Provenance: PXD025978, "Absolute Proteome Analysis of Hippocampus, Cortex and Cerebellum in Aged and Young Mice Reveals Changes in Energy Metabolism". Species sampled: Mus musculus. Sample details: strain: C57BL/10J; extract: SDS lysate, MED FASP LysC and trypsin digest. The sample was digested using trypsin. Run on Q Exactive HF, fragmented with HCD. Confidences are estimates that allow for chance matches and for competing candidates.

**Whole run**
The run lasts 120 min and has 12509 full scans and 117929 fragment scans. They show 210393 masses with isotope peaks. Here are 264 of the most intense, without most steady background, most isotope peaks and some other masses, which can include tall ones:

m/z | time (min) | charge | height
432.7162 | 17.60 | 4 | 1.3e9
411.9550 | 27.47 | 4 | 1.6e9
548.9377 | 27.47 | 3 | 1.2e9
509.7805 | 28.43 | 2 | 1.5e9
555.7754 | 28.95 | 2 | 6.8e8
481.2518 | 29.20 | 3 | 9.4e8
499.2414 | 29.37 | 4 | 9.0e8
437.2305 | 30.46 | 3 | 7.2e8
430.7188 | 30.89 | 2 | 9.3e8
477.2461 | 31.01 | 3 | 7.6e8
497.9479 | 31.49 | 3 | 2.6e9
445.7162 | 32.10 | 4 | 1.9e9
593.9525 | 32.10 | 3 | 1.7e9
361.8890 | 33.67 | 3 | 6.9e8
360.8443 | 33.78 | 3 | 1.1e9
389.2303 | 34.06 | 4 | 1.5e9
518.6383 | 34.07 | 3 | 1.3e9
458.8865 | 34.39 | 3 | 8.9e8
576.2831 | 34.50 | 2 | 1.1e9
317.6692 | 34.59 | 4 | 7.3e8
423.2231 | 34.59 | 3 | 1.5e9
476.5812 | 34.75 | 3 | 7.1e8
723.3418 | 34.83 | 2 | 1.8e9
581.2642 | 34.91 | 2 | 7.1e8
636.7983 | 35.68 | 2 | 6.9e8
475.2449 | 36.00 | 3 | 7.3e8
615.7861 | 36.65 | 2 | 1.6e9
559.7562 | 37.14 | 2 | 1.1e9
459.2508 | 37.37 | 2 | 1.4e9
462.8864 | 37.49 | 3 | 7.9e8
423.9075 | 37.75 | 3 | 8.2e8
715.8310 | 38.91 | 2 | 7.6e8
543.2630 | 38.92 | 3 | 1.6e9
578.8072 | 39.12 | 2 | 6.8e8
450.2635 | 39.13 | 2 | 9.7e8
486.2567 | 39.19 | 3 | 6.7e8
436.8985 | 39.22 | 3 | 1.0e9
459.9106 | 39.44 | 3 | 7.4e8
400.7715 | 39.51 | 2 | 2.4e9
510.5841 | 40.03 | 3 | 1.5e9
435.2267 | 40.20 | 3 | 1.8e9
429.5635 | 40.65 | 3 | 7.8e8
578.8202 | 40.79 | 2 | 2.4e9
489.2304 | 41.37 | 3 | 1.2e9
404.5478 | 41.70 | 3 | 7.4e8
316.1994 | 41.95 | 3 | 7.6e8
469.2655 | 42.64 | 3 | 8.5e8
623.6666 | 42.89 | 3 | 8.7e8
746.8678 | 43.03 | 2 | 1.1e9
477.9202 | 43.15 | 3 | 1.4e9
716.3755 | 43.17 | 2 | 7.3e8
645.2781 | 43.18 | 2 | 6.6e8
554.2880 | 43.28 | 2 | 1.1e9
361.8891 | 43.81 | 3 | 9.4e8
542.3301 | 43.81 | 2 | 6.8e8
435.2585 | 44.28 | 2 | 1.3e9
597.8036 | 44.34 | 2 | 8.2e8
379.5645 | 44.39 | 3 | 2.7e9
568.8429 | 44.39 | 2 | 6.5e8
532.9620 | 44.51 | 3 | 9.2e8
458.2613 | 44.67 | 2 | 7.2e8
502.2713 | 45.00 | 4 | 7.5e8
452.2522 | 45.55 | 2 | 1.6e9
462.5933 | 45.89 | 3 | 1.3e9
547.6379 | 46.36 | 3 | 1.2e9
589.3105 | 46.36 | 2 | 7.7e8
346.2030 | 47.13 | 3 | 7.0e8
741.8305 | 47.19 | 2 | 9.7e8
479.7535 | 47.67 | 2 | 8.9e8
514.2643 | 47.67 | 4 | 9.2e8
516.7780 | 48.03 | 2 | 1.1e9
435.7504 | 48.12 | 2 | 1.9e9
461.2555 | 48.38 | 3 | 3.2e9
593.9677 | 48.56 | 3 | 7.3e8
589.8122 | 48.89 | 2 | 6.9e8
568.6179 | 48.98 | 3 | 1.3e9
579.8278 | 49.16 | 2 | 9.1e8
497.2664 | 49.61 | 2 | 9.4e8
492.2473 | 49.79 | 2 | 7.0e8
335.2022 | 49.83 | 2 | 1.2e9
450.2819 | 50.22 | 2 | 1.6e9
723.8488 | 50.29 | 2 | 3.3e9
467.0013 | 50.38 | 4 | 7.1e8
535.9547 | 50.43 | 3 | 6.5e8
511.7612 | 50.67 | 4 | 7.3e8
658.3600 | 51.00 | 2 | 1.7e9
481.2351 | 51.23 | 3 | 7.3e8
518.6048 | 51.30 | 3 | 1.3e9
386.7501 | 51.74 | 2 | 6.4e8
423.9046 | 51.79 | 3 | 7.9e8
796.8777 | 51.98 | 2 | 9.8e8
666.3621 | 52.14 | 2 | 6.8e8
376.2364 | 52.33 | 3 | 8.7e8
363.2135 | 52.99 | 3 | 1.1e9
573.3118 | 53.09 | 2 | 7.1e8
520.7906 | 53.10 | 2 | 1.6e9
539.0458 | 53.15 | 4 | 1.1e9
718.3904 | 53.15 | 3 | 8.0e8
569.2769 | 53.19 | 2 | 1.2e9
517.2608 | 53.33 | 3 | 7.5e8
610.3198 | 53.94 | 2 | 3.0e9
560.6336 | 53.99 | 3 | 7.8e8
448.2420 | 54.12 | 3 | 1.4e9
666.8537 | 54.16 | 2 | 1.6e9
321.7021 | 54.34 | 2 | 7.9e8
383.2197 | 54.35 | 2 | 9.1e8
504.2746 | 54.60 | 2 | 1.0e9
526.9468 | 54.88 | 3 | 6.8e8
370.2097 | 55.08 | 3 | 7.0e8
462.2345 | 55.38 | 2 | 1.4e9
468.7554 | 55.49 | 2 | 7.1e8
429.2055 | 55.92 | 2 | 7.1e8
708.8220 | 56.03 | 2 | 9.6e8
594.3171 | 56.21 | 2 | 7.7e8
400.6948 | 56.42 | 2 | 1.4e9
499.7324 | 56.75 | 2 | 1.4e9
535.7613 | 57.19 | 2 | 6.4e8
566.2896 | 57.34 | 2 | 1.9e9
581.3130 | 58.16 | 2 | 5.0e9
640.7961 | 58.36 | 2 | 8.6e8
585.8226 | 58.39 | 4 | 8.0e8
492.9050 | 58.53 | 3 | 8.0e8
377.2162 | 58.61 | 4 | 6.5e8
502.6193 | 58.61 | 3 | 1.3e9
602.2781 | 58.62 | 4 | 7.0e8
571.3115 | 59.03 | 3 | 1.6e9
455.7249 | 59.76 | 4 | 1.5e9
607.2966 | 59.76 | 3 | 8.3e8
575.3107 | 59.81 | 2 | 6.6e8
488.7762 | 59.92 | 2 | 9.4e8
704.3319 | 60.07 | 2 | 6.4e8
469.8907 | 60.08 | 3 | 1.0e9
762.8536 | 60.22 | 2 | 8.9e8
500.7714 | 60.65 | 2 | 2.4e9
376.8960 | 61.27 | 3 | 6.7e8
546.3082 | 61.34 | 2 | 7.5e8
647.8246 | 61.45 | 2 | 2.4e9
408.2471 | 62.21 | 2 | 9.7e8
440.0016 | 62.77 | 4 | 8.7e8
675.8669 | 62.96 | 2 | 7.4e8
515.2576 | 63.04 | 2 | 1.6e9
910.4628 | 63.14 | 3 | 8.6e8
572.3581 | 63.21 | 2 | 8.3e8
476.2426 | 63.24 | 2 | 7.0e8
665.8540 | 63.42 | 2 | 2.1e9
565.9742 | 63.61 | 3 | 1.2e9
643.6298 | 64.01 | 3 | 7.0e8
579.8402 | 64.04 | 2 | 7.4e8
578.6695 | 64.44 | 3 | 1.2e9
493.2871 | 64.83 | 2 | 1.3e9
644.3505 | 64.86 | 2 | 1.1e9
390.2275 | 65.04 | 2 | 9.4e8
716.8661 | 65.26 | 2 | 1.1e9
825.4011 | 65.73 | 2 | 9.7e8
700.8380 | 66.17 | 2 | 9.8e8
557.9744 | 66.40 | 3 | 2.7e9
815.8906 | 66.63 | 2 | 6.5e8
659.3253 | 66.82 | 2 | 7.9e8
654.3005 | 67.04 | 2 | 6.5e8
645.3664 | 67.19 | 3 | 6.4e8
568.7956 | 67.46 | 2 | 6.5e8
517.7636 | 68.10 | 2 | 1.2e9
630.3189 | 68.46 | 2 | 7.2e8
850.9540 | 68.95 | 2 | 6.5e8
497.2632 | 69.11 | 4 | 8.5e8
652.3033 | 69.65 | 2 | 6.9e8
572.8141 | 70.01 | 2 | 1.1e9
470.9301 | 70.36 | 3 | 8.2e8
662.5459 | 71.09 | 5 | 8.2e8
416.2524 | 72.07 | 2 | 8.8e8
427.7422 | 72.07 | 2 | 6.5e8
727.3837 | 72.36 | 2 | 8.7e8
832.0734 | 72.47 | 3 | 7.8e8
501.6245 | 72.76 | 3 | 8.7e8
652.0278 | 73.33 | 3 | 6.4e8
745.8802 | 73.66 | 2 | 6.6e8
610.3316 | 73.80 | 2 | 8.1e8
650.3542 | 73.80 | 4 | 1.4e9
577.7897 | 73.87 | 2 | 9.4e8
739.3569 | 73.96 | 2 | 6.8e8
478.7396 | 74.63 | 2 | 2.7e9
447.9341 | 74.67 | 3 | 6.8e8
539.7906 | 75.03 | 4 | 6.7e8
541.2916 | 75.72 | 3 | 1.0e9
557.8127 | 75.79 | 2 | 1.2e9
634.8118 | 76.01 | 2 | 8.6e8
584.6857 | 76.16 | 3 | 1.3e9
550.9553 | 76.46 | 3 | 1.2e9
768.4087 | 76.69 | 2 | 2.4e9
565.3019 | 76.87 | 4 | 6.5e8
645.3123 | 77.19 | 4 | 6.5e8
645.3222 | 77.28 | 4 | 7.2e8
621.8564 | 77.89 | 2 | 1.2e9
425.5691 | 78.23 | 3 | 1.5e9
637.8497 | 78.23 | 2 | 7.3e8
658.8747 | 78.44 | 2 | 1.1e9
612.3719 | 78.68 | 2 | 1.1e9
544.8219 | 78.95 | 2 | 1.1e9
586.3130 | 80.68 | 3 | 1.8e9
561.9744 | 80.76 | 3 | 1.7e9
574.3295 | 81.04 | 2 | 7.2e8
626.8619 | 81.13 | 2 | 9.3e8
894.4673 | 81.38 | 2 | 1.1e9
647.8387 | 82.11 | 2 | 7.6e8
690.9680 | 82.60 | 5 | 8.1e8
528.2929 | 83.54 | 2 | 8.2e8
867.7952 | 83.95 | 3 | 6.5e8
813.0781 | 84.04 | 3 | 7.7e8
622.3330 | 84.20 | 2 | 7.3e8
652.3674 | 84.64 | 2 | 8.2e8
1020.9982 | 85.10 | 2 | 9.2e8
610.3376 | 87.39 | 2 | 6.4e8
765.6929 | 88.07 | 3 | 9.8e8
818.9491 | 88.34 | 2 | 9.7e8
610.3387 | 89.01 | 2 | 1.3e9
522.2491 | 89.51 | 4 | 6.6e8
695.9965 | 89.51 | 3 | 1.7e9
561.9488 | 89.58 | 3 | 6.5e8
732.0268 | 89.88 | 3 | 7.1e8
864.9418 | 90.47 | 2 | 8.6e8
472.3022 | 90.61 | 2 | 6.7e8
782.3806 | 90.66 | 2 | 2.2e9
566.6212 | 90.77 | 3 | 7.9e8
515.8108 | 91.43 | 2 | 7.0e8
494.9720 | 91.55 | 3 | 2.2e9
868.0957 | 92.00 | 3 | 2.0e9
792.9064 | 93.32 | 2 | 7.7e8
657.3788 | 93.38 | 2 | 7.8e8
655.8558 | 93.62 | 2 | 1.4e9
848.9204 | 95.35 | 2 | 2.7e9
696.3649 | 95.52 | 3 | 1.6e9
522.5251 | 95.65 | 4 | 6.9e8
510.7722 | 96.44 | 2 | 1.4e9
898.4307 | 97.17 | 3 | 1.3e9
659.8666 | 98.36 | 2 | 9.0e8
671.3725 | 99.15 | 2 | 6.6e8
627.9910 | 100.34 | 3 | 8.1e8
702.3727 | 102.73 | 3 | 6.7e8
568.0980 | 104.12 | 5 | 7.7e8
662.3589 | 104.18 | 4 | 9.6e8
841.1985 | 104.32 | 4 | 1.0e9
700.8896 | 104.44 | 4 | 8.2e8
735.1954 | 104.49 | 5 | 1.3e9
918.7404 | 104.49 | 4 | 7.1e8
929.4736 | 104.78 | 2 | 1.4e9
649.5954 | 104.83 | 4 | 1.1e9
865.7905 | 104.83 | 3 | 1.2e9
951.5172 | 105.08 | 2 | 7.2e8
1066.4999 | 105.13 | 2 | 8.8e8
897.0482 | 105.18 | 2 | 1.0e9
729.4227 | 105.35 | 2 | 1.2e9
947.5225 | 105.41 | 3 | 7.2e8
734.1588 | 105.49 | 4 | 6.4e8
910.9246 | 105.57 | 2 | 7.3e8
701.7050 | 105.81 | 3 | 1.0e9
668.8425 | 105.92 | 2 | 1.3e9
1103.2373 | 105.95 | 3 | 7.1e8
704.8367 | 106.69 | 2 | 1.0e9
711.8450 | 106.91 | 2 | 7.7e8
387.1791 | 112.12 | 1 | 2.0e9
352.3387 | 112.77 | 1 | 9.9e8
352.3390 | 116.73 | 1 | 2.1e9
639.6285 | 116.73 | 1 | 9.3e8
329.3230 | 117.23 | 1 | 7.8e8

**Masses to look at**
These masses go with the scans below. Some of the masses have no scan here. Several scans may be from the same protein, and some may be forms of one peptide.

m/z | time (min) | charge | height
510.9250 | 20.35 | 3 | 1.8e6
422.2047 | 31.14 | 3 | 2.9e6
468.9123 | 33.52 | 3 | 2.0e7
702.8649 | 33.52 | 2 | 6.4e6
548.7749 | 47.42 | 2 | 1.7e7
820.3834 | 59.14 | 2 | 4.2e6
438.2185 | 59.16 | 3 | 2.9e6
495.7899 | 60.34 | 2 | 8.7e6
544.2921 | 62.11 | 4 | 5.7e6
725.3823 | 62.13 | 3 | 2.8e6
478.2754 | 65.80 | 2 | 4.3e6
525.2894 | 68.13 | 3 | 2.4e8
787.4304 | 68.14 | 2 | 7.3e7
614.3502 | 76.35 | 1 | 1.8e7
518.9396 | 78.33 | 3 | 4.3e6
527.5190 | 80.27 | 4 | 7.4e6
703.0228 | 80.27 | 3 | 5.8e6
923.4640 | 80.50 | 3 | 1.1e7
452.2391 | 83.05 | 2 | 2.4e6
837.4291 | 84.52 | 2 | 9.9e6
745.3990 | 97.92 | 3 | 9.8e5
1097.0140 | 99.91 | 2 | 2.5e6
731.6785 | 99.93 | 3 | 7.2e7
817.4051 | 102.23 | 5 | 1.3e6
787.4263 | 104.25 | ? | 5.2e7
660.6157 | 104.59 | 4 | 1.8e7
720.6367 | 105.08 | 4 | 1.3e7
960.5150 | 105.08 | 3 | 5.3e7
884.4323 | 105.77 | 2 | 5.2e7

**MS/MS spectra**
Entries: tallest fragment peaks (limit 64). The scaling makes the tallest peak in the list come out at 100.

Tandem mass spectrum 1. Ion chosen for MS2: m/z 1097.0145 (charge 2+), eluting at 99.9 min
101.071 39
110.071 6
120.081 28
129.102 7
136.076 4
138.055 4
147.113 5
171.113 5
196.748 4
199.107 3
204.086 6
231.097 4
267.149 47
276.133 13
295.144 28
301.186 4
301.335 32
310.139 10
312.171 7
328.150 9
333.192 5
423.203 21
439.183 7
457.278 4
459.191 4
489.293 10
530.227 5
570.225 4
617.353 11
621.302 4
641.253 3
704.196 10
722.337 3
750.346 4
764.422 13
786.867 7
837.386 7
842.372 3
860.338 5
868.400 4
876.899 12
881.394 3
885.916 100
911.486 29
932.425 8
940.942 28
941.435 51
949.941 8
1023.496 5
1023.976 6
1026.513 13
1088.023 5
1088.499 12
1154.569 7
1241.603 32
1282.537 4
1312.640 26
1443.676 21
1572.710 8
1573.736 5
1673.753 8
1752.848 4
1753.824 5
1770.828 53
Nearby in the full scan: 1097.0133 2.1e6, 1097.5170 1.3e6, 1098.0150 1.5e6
Suggested sequence: FFQPTEMASQDFFQRWK
Probability: 0.99
Source protein: AP-2 complex subunit alpha-2 (Ap2a2, P17427)
Ion assignments: [(101.071, "immonium Q"), (120.081, "immonium F"), (129.102, "y1-18"), (147.113, "y1"), (171.113, "internal PT-28"), (199.107, "internal PT"), (231.097, "internal TE"), (267.149, "a2"), (276.133, "internal FQ"), (295.144, "b2"), (310.139, "internal PTE-18"), (328.150, "internal PTE"), (333.192, "y2"), (423.203, "b3"), (459.191, "internal PTEM"), (489.293, "y3"), (530.227, "internal PTEMA"), (617.353, "y4"), (621.302, "b5"), (722.337, "y11^2"), (750.346, "b6"), (764.422, "y5"), (786.867, "y12^2"), (837.386, "y13^2"), (881.394, "b7"), (885.916, "y14^2"), (911.486, "y6"), (940.942, "y15-18^2"), (941.435, "y15-17^2"), (949.941, "y15^2"), (1026.513, "y7"), (1088.499, "precursor-17^2"), (1154.569, "y8"), (1241.603, "y9"), (1282.537, "b11"), (1312.640, "y10"), (1443.676, "y11"), (1572.710, "y12"), (1673.753, "y13"), (1770.828, "y14")]

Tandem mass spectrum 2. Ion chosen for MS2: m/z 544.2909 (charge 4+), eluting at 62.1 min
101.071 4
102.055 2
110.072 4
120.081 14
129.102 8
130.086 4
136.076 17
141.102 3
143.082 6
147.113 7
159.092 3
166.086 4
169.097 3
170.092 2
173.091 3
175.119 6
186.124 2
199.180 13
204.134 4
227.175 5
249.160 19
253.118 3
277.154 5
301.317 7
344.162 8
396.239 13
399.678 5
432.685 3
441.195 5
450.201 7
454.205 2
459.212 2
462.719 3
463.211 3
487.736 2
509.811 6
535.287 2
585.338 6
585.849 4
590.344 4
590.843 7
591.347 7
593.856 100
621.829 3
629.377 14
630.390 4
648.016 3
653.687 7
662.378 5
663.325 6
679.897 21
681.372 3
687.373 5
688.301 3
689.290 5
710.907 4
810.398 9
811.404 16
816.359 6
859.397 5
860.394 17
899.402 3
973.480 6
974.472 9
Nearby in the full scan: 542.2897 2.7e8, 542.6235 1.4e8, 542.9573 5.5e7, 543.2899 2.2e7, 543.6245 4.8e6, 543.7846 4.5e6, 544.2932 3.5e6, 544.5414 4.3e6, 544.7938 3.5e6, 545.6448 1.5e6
Suggested sequence: GGTSRDGGQTAPASIRLFQVR
Probability: 0.90
Source protein: Gelsolin (Gsn, P13020)
Ion assignments: [(101.071, "immonium Q"), (120.081, "immonium F"), (141.102, "internal AP-28"), (169.097, "internal AP"), (173.091, "internal TA"), (175.119, "y1"), (396.239, "y10^3"), (399.678, "b9-18^2"), (450.201, "b10-18^2"), (459.212, "b10^2"), (509.811, "y8^2"), (585.338, "y10-17^2"), (593.856, "y10^2"), (629.377, "y11^2"), (653.687, "y18^3"), (679.897, "y12^2"), (687.373, "y19^3"), (688.301, "b8"), (816.359, "b9"), (899.402, "b10-18")]

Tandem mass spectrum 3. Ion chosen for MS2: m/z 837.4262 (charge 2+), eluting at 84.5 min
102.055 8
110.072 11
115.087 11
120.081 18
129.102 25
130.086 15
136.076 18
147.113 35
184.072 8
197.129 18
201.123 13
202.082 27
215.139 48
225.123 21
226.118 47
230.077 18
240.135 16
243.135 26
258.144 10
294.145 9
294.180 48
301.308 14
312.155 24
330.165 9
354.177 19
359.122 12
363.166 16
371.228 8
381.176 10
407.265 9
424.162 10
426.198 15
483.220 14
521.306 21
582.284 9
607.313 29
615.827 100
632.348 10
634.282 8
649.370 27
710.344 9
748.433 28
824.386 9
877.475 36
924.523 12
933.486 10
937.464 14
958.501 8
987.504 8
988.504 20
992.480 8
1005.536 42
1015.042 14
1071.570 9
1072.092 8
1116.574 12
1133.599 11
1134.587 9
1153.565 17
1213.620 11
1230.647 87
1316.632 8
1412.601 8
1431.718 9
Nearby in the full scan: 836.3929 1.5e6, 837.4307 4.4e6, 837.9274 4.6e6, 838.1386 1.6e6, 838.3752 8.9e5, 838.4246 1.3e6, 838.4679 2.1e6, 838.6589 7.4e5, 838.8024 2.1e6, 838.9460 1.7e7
Suggested sequence: Q(+0.98)LSNPQQEVQNIFK
Probability: 0.99
Source protein: AP-2 complex subunit alpha-2 (Ap2a2, P17427)
Ion assignments: [(102.055, "a1"), (120.081, "immonium F"), (129.102, "y1-18"), (130.086, "y1-17"), (147.113, "y1"), (184.072, "internal SN-18"), (201.123, "internal LS"), (202.082, "internal SN"), (215.139, "a2"), (225.123, "b2-18"), (226.118, "internal PQ"), (243.135, "b2"), (294.180, "y2"), (312.155, "b3-18"), (330.165, "b3"), (354.177, "internal PQQ"), (407.265, "y3"), (426.198, "b4-18"), (483.220, "internal PQQE"), (521.306, "y4"), (582.284, "internal PQQEV"), (607.313, "y10-17^2"), (615.827, "y10^2"), (649.370, "y5"), (710.344, "internal PQQEVQ"), (748.433, "y6"), (877.475, "y7"), (988.504, "y8-17"), (1005.536, "y8"), (1116.574, "y9-17"), (1133.599, "y9"), (1213.620, "y10-17"), (1230.647, "y10"), (1431.718, "y12")]

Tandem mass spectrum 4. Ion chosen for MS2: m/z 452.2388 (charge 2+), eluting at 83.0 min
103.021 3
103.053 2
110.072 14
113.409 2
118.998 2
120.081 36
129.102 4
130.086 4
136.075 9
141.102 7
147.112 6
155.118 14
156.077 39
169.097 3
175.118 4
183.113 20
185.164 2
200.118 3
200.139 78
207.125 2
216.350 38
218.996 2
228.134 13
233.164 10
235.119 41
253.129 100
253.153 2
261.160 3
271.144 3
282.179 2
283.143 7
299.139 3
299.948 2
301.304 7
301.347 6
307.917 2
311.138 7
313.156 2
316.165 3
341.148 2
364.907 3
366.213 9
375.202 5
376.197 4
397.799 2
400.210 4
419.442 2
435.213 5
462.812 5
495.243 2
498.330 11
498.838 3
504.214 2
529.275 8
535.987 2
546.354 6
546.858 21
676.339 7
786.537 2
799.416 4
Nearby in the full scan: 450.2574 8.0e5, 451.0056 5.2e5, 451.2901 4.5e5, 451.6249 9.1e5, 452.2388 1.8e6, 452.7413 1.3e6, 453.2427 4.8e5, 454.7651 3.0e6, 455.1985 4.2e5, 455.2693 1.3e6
Suggested sequence: NLFYLPH
Probability: 0.95
Source protein: Peptidyl-glycine alpha-amidating monooxygenase (Pam, P97467)
Ion assignments: [(110.072, "immonium H"), (120.081, "immonium F"), (136.075, "immonium Y"), (156.077, "y1"), (200.139, "a2"), (228.134, "b2"), (233.164, "internal LF-28"), (235.119, "y2-18"), (253.129, "y2"), (261.160, "internal LF"), (283.143, "internal FY-28"), (311.138, "internal FY"), (366.213, "y3"), (375.202, "b3"), (529.275, "y4"), (676.339, "y5")]

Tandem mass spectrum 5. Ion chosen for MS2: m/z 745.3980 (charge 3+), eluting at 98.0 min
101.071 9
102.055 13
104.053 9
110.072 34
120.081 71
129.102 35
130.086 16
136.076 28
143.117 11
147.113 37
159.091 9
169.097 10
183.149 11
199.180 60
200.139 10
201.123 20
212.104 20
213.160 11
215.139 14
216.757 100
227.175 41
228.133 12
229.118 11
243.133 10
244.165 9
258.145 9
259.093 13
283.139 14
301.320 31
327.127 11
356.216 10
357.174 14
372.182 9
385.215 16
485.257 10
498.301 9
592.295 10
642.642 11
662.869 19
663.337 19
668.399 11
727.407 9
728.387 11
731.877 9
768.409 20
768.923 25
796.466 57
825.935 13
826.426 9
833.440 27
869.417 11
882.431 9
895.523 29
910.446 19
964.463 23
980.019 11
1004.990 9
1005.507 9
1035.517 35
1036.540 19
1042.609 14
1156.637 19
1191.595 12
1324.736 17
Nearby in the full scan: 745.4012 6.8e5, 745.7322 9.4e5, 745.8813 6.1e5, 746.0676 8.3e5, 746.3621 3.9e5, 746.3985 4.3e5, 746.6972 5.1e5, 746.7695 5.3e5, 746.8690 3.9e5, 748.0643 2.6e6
Suggested sequence: LLEEVDPNPANFVGAGIIHTK
Probability: 0.99
Source protein: AP-2 complex subunit alpha-2 (Ap2a2, P17427)
Ion assignments: [(102.055, "immonium E"), (110.072, "immonium H"), (120.081, "immonium F"), (129.102, "y1-18"), (130.086, "y1-17"), (147.113, "y1"), (169.097, "internal PA"), (199.180, "a2"), (201.123, "internal EV-28"), (212.104, "internal PN"), (215.139, "internal LE-28"), (227.175, "b2"), (228.133, "internal VGA"), (229.118, "internal EV"), (243.133, "internal LE"), (259.093, "internal EE"), (283.139, "internal NPA"), (327.127, "internal DPN"), (356.216, "b3"), (385.215, "y3"), (485.257, "b4"), (498.301, "y4"), (662.869, "y13^2"), (668.399, "y6"), (768.409, "y15^2"), (796.466, "y8"), (825.935, "y16^2"), (895.523, "y9"), (910.446, "b8"), (1035.517, "b20-18^2"), (1042.609, "y10"), (1156.637, "y11"), (1324.736, "y13")]

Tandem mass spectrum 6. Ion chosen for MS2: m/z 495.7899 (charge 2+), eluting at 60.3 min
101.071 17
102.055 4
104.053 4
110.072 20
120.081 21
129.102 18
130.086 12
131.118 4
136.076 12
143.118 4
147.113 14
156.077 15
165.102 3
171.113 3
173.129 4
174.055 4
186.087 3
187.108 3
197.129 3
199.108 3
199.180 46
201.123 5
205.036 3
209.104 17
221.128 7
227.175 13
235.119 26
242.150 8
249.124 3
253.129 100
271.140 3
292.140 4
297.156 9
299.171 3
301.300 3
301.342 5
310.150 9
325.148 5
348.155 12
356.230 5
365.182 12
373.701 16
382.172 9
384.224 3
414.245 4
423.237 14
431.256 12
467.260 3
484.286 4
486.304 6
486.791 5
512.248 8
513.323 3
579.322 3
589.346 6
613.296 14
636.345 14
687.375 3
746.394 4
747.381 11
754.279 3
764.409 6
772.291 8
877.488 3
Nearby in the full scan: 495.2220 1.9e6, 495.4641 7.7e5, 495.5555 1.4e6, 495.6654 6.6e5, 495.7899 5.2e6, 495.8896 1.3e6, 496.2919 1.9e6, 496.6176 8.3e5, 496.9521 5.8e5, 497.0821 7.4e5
Suggested sequence: unidentified

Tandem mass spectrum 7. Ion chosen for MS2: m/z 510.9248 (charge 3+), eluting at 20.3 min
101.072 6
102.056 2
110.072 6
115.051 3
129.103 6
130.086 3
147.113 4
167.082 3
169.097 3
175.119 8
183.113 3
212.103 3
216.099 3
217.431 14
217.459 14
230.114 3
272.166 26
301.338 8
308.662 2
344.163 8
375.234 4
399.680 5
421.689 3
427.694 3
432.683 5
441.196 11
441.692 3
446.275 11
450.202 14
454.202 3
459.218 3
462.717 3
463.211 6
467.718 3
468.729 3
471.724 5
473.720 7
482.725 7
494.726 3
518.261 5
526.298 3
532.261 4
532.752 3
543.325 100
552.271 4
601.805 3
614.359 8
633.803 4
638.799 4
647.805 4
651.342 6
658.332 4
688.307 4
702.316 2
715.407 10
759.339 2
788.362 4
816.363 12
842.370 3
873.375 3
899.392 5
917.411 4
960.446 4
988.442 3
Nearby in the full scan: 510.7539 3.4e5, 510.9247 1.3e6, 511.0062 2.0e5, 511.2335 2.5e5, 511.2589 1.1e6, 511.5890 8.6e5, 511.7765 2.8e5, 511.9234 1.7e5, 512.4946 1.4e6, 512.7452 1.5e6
Relative to scan 2, the neutral mass is about 643.38 Da lighter. The peaks in common include scan 2's b8, b9 and y1. Shifted by that mass, divided by the ion's charge: that scan's y10^2 to 272.166 (y5^2 here).
Suggested sequence: GGTSRDGGQTAPASIR
Probability: 0.99
Source protein: Gelsolin (Gsn, P13020)
Ion assignments: [(101.072, "immonium Q"), (115.051, "b2"), (169.097, "internal AP"), (175.119, "y1"), (212.103, "internal QT-18"), (216.099, "b3"), (230.114, "internal QT"), (272.166, "y5^2"), (375.234, "y3"), (399.680, "b9-18^2"), (446.275, "y4"), (450.202, "b10-18^2"), (494.726, "b11^2"), (526.298, "y5-17"), (543.325, "y5"), (614.359, "y6"), (658.332, "y13^2"), (688.307, "b8"), (715.407, "y7"), (788.362, "a9"), (816.363, "b9"), (899.392, "b10-18"), (917.411, "b10"), (960.446, "a11"), (988.442, "b11")]

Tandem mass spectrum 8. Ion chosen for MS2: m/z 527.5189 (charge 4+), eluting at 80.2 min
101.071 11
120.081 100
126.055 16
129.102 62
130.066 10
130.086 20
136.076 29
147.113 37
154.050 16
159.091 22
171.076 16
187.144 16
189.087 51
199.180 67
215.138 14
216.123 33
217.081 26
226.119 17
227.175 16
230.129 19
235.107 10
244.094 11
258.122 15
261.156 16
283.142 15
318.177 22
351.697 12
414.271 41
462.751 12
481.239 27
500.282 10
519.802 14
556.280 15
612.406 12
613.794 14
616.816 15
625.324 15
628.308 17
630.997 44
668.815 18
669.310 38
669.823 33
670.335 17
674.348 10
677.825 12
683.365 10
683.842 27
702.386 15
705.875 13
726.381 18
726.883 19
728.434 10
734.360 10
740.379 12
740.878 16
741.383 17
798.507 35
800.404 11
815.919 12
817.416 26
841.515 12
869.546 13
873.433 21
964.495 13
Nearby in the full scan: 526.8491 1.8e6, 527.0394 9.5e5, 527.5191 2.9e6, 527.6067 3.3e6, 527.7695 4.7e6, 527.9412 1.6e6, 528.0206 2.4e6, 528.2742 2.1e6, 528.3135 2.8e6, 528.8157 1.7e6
Suggested sequence: SEFRQNLGRMFIFYGNK
Probability: 0.99
Source protein: AP-2 complex subunit alpha-2 (Ap2a2, P17427)
Ion assignments: [(101.071, "immonium Q"), (120.081, "immonium F"), (129.102, "y1-18"), (130.086, "y1-17"), (136.076, "immonium Y"), (147.113, "y1"), (189.087, "a2"), (217.081, "b2"), (261.156, "y2"), (318.177, "y3"), (481.239, "y4"), (616.816, "y10^2"), (628.308, "y5"), (630.997, "y15^3"), (683.842, "b11^2"), (740.379, "b12^2"), (740.878, "b12^2 13C"), (741.383, "b12^2 13C2")]
Probably mixed in: WASVVVPLGK (2+), giving b2 258.122, y4 414.271, y6 612.406, y8 798.507, y9 869.546

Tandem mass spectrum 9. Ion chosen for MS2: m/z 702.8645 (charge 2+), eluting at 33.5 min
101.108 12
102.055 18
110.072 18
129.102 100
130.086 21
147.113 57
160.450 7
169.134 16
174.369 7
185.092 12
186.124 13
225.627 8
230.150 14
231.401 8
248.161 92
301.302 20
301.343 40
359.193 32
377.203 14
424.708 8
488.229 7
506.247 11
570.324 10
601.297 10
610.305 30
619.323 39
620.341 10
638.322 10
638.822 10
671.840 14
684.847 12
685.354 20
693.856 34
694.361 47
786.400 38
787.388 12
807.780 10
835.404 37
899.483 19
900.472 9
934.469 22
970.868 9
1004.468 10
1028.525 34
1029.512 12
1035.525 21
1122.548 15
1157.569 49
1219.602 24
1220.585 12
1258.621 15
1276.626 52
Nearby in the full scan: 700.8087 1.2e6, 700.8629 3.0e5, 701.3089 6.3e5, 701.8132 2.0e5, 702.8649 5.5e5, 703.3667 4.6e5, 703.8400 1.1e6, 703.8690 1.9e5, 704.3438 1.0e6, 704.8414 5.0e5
Suggested sequence: KGPSTVTDLEETK
Probability: 0.99
Source protein: AP-2 complex subunit alpha-2 (Ap2a2, P17427)
Ion assignments: [(101.108, "a1"), (102.055, "immonium E"), (129.102, "y1-18"), (130.086, "y1-17"), (147.113, "y1"), (185.092, "internal PS"), (186.124, "b2"), (230.150, "y2-18"), (248.161, "y2"), (359.193, "y3-18"), (377.203, "y3"), (488.229, "y4-18"), (506.247, "y4"), (570.324, "b6"), (601.297, "y11-18^2"), (610.305, "y11^2"), (619.323, "y5"), (638.822, "y12^2"), (693.856, "precursor-18^2"), (694.361, "precursor-18^2 13C"), (786.400, "b8"), (835.404, "y7"), (899.483, "b9"), (934.469, "y8"), (1028.525, "b10"), (1035.525, "y9"), (1122.548, "y10"), (1157.569, "b11"), (1219.602, "y11"), (1258.621, "b12"), (1276.626, "y12")]

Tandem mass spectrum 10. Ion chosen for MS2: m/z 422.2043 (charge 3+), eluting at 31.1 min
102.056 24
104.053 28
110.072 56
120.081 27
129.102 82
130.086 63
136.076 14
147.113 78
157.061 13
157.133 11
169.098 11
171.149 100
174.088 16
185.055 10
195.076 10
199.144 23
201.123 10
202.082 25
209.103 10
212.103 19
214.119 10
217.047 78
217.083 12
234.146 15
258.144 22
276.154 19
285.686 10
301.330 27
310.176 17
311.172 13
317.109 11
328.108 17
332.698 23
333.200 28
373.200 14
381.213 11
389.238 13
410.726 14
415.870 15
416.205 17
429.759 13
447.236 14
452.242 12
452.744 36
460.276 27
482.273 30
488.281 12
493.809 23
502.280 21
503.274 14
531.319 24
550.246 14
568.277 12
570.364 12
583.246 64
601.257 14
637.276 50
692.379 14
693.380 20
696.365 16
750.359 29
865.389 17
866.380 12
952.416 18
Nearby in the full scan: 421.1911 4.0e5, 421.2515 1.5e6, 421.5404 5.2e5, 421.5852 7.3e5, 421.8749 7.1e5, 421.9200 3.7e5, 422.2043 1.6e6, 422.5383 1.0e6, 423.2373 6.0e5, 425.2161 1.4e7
Suggested sequence: VVNSDISCHYK
Probability: 0.99
Source protein: Peptidyl-glycine alpha-amidating monooxygenase (Pam, P97467)
Ion assignments: [(110.072, "immonium H"), (129.102, "y1-18"), (130.086, "y1-17"), (136.076, "immonium Y"), (147.113, "y1"), (171.149, "a2"), (199.144, "b2"), (310.176, "y2"), (317.109, "internal NSD"), (328.108, "internal SCH"), (416.205, "precursor-18^3"), (447.236, "y3"), (550.246, "y4"), (637.276, "y5"), (750.359, "y6"), (865.389, "y7"), (952.416, "y8")]

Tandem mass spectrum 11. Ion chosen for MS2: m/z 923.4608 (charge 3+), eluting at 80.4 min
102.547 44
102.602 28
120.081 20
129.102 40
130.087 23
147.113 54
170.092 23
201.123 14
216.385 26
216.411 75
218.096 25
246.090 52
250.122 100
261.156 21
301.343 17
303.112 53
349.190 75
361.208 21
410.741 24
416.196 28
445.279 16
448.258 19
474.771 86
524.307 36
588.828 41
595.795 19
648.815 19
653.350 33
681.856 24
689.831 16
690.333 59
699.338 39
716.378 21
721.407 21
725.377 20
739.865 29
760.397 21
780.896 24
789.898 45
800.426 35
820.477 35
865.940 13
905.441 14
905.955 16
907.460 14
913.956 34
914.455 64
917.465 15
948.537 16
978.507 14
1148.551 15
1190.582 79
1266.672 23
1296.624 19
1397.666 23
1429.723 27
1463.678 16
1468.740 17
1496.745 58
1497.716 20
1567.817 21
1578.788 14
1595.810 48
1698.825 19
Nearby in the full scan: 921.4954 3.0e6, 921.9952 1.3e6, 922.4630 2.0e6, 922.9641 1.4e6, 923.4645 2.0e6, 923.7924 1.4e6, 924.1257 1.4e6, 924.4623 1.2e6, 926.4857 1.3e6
Suggested sequence: VLRSQHVQVEEGSEPDAFWEALGGK
Probability: 0.99
Source protein: Gelsolin (Gsn, P13020)
Ion assignments: [(120.081, "immonium F"), (129.102, "y1-18"), (130.087, "y1-17"), (147.113, "y1"), (261.156, "y3"), (361.208, "b6^2"), (410.741, "b7^2"), (445.279, "y5"), (474.771, "b8^2"), (524.307, "b9^2"), (588.828, "b10^2"), (595.795, "y11^2"), (653.350, "b11^2"), (681.856, "b12^2"), (716.378, "b13-18^2"), (721.407, "b6"), (725.377, "b13^2"), (760.397, "y7"), (780.896, "b14-18^2"), (789.898, "b14^2"), (820.477, "b7"), (907.460, "y8"), (917.465, "precursor-18^3"), (948.537, "b8"), (978.507, "y9"), (1190.582, "y11"), (1463.678, "y14"), (1578.788, "b14")]
Probably mixed in: NMGLYGERVGAFTVVCK (2+), giving b2 246.090, y2 250.122, b3 303.112, y3 349.190, b4 416.196, y4 448.258, b11 1148.551

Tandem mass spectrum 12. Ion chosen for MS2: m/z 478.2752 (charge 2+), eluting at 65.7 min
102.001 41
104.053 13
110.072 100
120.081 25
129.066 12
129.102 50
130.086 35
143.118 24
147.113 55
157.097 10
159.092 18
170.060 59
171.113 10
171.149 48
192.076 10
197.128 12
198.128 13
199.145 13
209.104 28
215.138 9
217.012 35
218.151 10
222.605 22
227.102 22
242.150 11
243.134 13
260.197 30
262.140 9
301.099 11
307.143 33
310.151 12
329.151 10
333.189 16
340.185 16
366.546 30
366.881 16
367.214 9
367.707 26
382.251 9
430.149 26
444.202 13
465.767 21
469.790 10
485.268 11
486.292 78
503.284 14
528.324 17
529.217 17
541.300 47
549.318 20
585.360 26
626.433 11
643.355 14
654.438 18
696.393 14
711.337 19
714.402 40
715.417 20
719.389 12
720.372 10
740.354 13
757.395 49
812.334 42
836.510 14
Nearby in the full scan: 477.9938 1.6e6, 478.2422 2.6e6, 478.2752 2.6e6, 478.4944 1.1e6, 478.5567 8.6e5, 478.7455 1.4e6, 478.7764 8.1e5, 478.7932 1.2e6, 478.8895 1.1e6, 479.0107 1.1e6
Suggested sequence: AGIEVPEIK
Probability: 0.99
Source protein: Peptidyl-glycine alpha-amidating monooxygenase (Pam, P97467)
Ion assignments: [(129.066, "b2"), (129.102, "y1-18"), (130.086, "y1-17"), (147.113, "y1"), (242.150, "b3"), (260.197, "y2"), (340.185, "internal PEI"), (486.292, "y4"), (585.360, "y5"), (696.393, "y6-18"), (714.402, "y6")]

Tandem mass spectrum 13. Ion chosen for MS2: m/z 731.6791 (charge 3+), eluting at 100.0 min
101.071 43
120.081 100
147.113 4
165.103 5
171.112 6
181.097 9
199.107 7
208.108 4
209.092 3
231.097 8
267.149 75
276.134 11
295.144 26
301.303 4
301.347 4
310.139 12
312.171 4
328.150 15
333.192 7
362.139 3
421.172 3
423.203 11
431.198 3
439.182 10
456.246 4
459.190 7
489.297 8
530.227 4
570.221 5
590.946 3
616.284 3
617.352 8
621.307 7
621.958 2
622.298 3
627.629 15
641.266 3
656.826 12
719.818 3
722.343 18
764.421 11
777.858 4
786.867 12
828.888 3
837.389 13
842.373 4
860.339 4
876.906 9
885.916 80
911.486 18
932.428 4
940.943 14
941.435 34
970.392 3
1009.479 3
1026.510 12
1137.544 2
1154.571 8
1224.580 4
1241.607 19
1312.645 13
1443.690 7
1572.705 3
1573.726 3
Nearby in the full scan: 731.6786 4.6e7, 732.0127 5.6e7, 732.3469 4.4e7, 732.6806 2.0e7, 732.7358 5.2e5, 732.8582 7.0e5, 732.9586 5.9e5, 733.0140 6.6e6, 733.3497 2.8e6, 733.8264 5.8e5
The same neutral mass as scan 1, at another charge and at about the same time. The peaks in common include that scan's y8, y9, y10, y11, y11^2, y12^2, y13^2 and y14^2.
Suggested sequence: FFQPTEMASQDFFQRWK
Probability: 0.99
Source protein: AP-2 complex subunit alpha-2 (Ap2a2, P17427)
Ion assignments: [(101.071, "immonium Q"), (120.081, "immonium F"), (147.113, "y1"), (171.112, "internal PT-28"), (181.097, "internal PT-18"), (199.107, "internal PT"), (231.097, "internal TE"), (267.149, "a2"), (276.134, "internal FQ"), (295.144, "b2"), (310.139, "internal PTE-18"), (328.150, "internal PTE"), (333.192, "y2"), (362.139, "internal TEM"), (423.203, "b3"), (456.246, "y6^2"), (459.190, "internal PTEM"), (489.297, "y3"), (530.227, "internal PTEMA"), (590.946, "y14^3"), (617.352, "y4"), (621.307, "b5"), (656.826, "y10^2"), (722.343, "y11^2"), (764.421, "y5"), (777.858, "y12-18^2"), (786.867, "y12^2"), (837.389, "y13^2"), (876.906, "y14-18^2"), (885.916, "y14^2"), (911.486, "y6"), (940.943, "y15-18^2"), (941.435, "y15-17^2"), (1009.479, "y7-17"), (1026.510, "y7"), (1137.544, "y8-17"), (1154.571, "y8"), (1224.580, "y9-17"), (1241.607, "y9"), (1312.645, "y10"), (1443.690, "y11")]

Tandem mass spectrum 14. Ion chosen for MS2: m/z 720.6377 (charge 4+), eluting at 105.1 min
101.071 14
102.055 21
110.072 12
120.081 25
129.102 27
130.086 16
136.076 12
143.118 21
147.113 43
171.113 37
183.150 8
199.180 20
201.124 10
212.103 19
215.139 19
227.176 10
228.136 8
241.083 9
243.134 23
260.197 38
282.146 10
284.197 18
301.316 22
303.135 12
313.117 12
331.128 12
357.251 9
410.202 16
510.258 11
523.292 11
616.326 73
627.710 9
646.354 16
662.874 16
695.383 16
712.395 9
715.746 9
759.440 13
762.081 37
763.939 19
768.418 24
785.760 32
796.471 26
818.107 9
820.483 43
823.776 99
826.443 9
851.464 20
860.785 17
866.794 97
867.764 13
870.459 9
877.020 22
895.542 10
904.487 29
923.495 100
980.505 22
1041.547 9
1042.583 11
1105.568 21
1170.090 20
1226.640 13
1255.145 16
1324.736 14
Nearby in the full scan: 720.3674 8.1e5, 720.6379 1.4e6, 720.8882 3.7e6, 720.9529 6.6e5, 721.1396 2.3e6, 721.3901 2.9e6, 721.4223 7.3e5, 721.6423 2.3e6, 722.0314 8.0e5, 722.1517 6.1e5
Against scan 5, this peptide measures about 645.35 Da heavier. Shared peaks include scan 5's b2, y1, y8, y9, y13, y13^2 and y15^2.
Suggested sequence: IIGFGSALLEEVDPNPANFVGAGIIHTK
Probability: 0.90
Source protein: AP-2 complex subunit alpha-2 (Ap2a2, P17427)
Ion assignments: [(102.055, "immonium E"), (110.072, "immonium H"), (120.081, "immonium F"), (129.102, "y1-18"), (130.086, "y1-17"), (147.113, "y1"), (199.180, "a2"), (227.176, "b2"), (284.197, "b3"), (646.354, "b7"), (662.874, "y13^2"), (759.440, "b8"), (768.418, "y15^2"), (796.471, "y8"), (895.542, "y9"), (1324.736, "y13")]

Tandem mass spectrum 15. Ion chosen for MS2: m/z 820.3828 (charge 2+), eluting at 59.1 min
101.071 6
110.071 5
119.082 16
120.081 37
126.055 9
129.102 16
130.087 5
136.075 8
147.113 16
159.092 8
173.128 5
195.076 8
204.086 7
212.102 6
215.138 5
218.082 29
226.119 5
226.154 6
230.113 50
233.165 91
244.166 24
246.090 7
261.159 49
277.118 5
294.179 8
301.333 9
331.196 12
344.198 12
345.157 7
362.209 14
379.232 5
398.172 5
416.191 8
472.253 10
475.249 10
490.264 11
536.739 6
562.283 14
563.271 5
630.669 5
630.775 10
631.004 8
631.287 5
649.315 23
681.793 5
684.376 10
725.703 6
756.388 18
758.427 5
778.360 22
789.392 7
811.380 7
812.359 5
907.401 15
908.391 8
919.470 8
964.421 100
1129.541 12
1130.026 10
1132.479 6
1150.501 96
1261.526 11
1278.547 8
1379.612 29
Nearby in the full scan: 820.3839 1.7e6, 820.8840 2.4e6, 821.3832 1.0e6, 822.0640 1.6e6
Suggested sequence: FITQWGEESSGSSPK
Probability: 0.99
Source protein: Peptidyl-glycine alpha-amidating monooxygenase (Pam, P97467)
Ion assignments: [(101.071, "immonium Q"), (120.081, "immonium F"), (129.102, "y1-18"), (130.087, "y1-17"), (147.113, "y1"), (159.092, "immonium W"), (212.102, "internal TQ-18"), (215.138, "internal IT"), (226.154, "y2-18"), (230.113, "internal TQ"), (233.165, "a2"), (244.166, "y2"), (261.159, "b2"), (331.196, "y3"), (344.198, "b3-18"), (362.209, "b3"), (416.191, "internal TQW"), (472.253, "b4-18"), (475.249, "y5"), (490.264, "b4"), (562.283, "y6"), (630.775, "y12-18^2"), (649.315, "y7"), (681.793, "y13-17^2"), (778.360, "y8"), (811.380, "precursor-18^2"), (907.401, "y9"), (964.421, "y10"), (1132.479, "y11-18"), (1150.501, "y11"), (1261.526, "y12-17"), (1278.547, "y12"), (1379.612, "y13")]

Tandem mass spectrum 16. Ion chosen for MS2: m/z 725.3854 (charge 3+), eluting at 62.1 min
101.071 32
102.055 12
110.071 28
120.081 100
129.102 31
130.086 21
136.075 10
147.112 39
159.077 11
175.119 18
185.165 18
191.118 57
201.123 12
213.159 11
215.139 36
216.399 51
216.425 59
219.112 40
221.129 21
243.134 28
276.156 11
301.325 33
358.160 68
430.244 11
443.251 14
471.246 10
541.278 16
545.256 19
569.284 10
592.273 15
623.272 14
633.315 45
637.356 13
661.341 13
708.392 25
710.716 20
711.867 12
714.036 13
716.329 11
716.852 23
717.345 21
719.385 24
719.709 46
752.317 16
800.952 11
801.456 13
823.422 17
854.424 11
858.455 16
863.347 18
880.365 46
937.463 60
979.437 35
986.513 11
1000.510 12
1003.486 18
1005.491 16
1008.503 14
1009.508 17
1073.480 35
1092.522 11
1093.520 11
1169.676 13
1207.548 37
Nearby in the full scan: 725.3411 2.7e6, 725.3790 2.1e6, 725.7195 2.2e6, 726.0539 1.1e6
Suggested sequence: GGTSRDGGQTAPASIRLFQVR
Probability: 0.60
Source protein: Gelsolin (Gsn, P13020), if the peptide is right
Ion assignments: [(101.071, "immonium Q"), (120.081, "immonium F"), (175.119, "y1"), (719.385, "precursor-18^3"), (719.709, "precursor-17^3"), (800.952, "y15^2"), (801.456, "y15^2 13C"), (858.455, "y16^2"), (1000.510, "b20^2"), (1169.676, "y10-17")]
Probably mixed in: LEDLVQESMEEK (2+), giving y1 147.112, b2 243.134, y2 276.156, b3 358.160, b4 471.246, y5 623.272, y6 752.317, y8 979.437, y9 1092.522, y10 1207.548

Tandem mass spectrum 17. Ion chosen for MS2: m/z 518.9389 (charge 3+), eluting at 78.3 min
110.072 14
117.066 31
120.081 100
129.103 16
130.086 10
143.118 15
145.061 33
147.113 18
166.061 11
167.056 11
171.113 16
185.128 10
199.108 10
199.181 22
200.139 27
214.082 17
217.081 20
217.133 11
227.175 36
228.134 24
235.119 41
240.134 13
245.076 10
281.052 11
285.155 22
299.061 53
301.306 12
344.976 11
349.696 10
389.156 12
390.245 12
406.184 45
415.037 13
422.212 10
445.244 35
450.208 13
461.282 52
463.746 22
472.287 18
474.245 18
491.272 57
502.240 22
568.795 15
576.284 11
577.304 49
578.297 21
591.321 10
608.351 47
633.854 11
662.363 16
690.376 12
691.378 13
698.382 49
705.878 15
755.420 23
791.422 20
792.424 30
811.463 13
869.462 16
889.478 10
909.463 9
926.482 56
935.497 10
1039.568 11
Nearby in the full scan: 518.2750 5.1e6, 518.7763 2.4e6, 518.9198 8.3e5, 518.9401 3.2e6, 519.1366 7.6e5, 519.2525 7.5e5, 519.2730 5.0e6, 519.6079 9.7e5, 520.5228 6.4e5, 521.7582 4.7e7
Suggested sequence: GSSGLNLGNFFASRK
Probability: 0.99
Source protein: Peptidyl-glycine alpha-amidating monooxygenase (Pam, P97467)
Ion assignments: [(117.066, "a2"), (120.081, "immonium F"), (129.103, "y1-18"), (130.086, "y1-17"), (143.118, "internal GL-28"), (145.061, "b2"), (147.113, "y1"), (171.113, "internal GL"), (200.139, "internal LN-28"), (214.082, "b3-18"), (228.134, "internal LN"), (285.155, "internal GLN"), (390.245, "y3"), (461.282, "y4"), (463.746, "y8^2"), (568.795, "y10-17^2"), (577.304, "y10^2"), (591.321, "y5-17"), (608.351, "y5"), (633.854, "y11^2"), (662.363, "y12^2"), (705.878, "y13^2"), (755.420, "y6"), (869.462, "y7"), (909.463, "y8-17"), (926.482, "y8"), (1039.568, "y9")]

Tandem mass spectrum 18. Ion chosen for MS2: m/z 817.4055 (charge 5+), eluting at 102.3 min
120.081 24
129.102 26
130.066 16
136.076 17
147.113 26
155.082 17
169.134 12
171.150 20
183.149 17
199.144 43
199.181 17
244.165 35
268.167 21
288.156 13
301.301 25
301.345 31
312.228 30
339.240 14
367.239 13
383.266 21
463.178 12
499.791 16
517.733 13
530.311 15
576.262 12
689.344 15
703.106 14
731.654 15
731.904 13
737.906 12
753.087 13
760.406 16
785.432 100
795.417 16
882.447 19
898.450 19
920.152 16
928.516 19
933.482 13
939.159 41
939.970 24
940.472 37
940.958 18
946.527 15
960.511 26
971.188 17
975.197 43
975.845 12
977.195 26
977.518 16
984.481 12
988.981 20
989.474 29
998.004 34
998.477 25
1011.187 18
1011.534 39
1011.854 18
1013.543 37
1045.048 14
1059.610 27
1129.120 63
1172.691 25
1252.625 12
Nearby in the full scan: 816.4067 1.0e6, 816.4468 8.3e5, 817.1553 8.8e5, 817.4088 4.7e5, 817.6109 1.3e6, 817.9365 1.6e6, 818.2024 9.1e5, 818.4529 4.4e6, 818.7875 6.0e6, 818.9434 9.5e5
Suggested sequence: ETTRSFSNECLGTTRPITPIDSSDFTLDIRMPGVTPK
Probability: 0.90
Source protein: Peptidyl-glycine alpha-amidating monooxygenase (Pam, P97467)
Ion assignments: [(120.081, "immonium F"), (129.102, "y1-18"), (147.113, "y1"), (244.165, "y2"), (499.791, "y9^2"), (517.733, "b9-18^2"), (737.906, "y13^2"), (795.417, "y14^2"), (882.447, "y16^2"), (920.152, "y25^3"), (939.159, "y26^3"), (939.970, "y17^2"), (940.472, "y17^2 13C"), (988.981, "b18-18^2"), (989.474, "b18-17^2"), (1011.187, "y28^3")]

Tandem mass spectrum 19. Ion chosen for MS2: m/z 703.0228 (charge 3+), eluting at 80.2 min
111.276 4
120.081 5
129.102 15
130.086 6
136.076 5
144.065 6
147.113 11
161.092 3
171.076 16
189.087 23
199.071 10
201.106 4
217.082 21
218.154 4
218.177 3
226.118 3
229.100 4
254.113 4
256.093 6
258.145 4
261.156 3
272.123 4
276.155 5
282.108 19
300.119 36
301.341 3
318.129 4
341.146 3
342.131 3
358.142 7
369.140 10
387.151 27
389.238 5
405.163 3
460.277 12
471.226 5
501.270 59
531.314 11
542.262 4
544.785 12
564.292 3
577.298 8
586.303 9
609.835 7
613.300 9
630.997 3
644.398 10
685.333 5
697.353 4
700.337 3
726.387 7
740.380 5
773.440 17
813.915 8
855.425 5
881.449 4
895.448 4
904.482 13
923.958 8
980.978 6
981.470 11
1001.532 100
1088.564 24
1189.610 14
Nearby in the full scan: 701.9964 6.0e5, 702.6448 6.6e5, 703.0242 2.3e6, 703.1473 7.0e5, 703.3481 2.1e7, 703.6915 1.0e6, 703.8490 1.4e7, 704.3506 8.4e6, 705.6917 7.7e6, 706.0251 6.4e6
The same neutral mass as scan 8, at another charge and at about the same time. Recurring here: scan 8's b2, b12^2, y1, y2 and y15^3.
Suggested sequence: SEFRQNLGRMFIFYGNK
Probability: 0.90
Source protein: AP-2 complex subunit alpha-2 (Ap2a2, P17427)
Ion assignments: [(120.081, "immonium F"), (129.102, "y1-18"), (130.086, "y1-17"), (136.076, "immonium Y"), (147.113, "y1"), (189.087, "a2"), (199.071, "b2-18"), (217.082, "b2"), (261.156, "y2"), (544.785, "b9^2"), (630.997, "y15^3"), (697.353, "precursor-17^3"), (740.380, "b12^2"), (813.915, "b13^2"), (895.448, "b14^2"), (923.958, "b15^2"), (980.978, "b16^2"), (1088.564, "b9")]

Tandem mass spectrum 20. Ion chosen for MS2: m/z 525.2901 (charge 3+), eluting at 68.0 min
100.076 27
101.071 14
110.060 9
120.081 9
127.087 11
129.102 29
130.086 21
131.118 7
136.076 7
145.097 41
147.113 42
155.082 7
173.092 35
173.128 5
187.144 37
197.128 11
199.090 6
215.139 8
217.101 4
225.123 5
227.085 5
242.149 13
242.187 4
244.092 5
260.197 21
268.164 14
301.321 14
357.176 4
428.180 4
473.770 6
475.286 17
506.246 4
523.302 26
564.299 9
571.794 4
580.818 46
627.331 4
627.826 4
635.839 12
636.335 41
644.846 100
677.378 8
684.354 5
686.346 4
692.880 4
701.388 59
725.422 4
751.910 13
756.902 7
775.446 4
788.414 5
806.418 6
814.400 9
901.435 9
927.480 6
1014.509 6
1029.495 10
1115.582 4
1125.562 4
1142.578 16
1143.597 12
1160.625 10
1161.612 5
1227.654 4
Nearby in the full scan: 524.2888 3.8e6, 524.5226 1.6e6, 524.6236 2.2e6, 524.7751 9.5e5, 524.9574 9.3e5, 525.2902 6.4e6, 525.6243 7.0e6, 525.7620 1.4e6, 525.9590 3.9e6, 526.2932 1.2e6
Suggested sequence: ATIQDVLRSDSQLK
Probability: 0.99
Source protein: AP-2 complex subunit alpha-2 (Ap2a2, P17427)
Ion assignments: [(101.071, "immonium Q"), (129.102, "y1-18"), (130.086, "y1-17"), (145.097, "a2"), (147.113, "y1"), (155.082, "b2-18"), (173.092, "b2"), (187.144, "internal TI-28"), (197.128, "internal TI-18"), (215.139, "internal TI"), (242.149, "internal IQ"), (242.187, "y2-18"), (244.092, "internal QD"), (260.197, "y2"), (268.164, "b3-18"), (357.176, "internal IQD"), (473.770, "y8^2"), (475.286, "y4"), (523.302, "y9^2"), (580.818, "y10^2"), (635.839, "y11-18^2"), (636.335, "y11-17^2"), (644.846, "y11^2"), (692.880, "y12-17^2"), (701.388, "y12^2"), (751.910, "y13^2"), (1143.597, "y10-17"), (1160.625, "y10")]

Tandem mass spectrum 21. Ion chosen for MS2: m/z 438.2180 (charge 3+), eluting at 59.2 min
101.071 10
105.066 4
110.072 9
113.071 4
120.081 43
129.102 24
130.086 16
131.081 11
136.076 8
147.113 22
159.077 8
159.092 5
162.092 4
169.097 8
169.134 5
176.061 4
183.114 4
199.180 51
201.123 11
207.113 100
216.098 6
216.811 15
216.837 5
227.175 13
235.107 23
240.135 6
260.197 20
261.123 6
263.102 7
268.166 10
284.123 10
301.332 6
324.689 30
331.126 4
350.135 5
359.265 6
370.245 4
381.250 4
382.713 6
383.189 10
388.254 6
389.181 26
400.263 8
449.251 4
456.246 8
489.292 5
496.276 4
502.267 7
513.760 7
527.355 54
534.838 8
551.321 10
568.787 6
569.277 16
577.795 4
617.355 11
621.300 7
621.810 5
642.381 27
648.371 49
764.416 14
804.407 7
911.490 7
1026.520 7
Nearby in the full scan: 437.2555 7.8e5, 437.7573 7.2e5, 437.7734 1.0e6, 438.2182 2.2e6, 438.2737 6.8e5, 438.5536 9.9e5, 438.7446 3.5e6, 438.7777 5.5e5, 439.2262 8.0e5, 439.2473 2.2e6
Against scan 1, this peptide measures about 880.38 Da lighter. The peaks in common include scan 1's y1, y3, y4, y5, y6 and y7.
Suggested sequence: ASQDFFQRWK
Probability: 0.99
Source protein: AP-2 complex subunit alpha-2 (Ap2a2, P17427)
Ion assignments: [(101.071, "immonium Q"), (120.081, "immonium F"), (129.102, "y1-18"), (130.086, "y1-17"), (131.081, "a2"), (147.113, "y1"), (159.077, "b2"), (159.092, "immonium W"), (331.126, "internal SQD"), (382.713, "y5^2"), (456.246, "y6^2"), (489.292, "y3"), (513.760, "y7^2"), (568.787, "y8-18^2"), (569.277, "y8-17^2"), (577.795, "y8^2"), (617.355, "y4"), (621.300, "y9^2"), (764.416, "y5"), (911.490, "y6"), (1026.520, "y7")]

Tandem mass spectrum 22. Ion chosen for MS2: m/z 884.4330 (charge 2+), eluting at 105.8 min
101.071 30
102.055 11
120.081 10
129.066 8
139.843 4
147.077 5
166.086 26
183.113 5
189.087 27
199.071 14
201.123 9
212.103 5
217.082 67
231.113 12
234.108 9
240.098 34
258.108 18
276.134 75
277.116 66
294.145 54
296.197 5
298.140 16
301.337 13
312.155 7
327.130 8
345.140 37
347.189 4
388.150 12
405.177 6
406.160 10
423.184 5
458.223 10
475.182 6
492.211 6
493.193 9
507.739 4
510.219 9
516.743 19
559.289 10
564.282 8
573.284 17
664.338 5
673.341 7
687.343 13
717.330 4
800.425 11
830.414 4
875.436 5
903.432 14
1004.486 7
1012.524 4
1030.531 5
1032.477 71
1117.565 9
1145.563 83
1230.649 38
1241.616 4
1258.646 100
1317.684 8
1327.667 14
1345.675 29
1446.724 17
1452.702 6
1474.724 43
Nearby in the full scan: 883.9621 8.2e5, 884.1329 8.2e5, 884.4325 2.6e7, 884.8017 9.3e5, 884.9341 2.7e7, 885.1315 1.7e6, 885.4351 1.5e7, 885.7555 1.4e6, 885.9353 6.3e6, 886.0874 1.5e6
Suggested sequence: DTVSQRLCELLSEQF
Probability: 0.99
Source protein: AP-2 complex subunit alpha-2 (Ap2a2, P17427)
Ion assignments: [(101.071, "immonium Q"), (102.055, "immonium E"), (120.081, "immonium F"), (166.086, "y1"), (183.113, "internal TV-18"), (189.087, "a2"), (199.071, "b2-18"), (201.123, "internal TV"), (217.082, "b2"), (240.098, "internal EQ-18"), (258.108, "internal EQ"), (276.134, "y2-18"), (277.116, "y2-17"), (294.145, "y2"), (298.140, "b3-18"), (327.130, "internal SEQ-18"), (345.140, "internal SEQ"), (405.177, "y3-18"), (406.160, "y3-17"), (423.184, "y3"), (458.223, "internal LSEQ"), (492.211, "y4-18"), (493.193, "y4-17"), (507.739, "b9-18^2"), (510.219, "y4"), (516.743, "b9^2"), (564.282, "b10-18^2"), (573.284, "b10^2"), (664.338, "b12-18^2"), (673.341, "b12^2"), (687.343, "b6"), (800.425, "b7"), (875.436, "a8"), (903.432, "b8"), (1004.486, "a9"), (1032.477, "b9"), (1117.565, "a10"), (1145.563, "b10"), (1230.649, "a11"), (1241.616, "b11-17"), (1258.646, "b11"), (1317.684, "a12"), (1327.667, "b12-18"), (1345.675, "b12"), (1446.724, "a13"), (1452.702, "y12"), (1474.724, "b13")]

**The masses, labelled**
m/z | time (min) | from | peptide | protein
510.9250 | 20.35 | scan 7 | GGTSRDGGQTAPASIR | Gsn
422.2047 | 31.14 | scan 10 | VVNSDISCHYK | Pam
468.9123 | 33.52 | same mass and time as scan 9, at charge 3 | KGPSTVTDLEETK | Ap2a2
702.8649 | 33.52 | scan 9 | KGPSTVTDLEETK | Ap2a2
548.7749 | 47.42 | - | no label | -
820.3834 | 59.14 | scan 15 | FITQWGEESSGSSPK | Pam
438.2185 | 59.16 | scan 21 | ASQDFFQRWK | Ap2a2
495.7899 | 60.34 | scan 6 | no label | -
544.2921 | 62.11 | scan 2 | GGTSRDGGQTAPASIRLFQVR | Gsn
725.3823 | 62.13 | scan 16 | GGTSRDGGQTAPASIRLFQVR (uncertain) | Gsn, if the peptide is right
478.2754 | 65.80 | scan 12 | AGIEVPEIK | Pam
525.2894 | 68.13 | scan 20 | ATIQDVLRSDSQLK | Ap2a2
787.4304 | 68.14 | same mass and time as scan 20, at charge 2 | ATIQDVLRSDSQLK | Ap2a2
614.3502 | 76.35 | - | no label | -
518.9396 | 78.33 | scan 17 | GSSGLNLGNFFASRK | Pam
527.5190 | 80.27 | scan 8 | SEFRQNLGRMFIFYGNK | Ap2a2
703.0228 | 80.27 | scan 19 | SEFRQNLGRMFIFYGNK | Ap2a2
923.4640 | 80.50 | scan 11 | VLRSQHVQVEEGSEPDAFWEALGGK | Gsn
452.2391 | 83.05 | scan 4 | NLFYLPH | Pam
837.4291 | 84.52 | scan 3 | Q(+0.98)LSNPQQEVQNIFK | Ap2a2
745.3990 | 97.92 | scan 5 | LLEEVDPNPANFVGAGIIHTK | Ap2a2
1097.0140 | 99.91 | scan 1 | FFQPTEMASQDFFQRWK | Ap2a2
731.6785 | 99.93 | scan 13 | FFQPTEMASQDFFQRWK | Ap2a2
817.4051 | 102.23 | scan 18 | ETTRSFSNECLGTTRPITPIDSSDFTLDIRMPGVTPK | Pam
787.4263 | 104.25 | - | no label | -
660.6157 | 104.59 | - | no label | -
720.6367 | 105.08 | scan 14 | IIGFGSALLEEVDPNPANFVGAGIIHTK | Ap2a2
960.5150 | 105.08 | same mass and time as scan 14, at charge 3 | IIGFGSALLEEVDPNPANFVGAGIIHTK | Ap2a2
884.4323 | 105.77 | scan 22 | DTVSQRLCELLSEQF | Ap2a2

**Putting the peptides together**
- Scans 1, 3, 5, 8, 9, 13, 14, 19, 20, 21 and 22: 9 peptides of AP-2 complex subunit alpha-2 (Ap2a2, P17427). These scans cover residues 556-569, 619-631, 728-744, 825-855, 869-896 and 924-938 of its 938 residues.
- Scans 2, 7 and 11: 3 peptides of Gelsolin (Gsn, P13020). These scans cover residues 547-567 and 622-646 of its 780 residues. Scan 16 may belong here too.
- Scans 4, 10, 12, 15, 17 and 18: 6 peptides of Peptidyl-glycine alpha-amidating monooxygenase (Pam, P97467). These scans cover residues 37-73, 219-229, 579-585, 668-682, 826-834 and 923-937 of its 979 residues.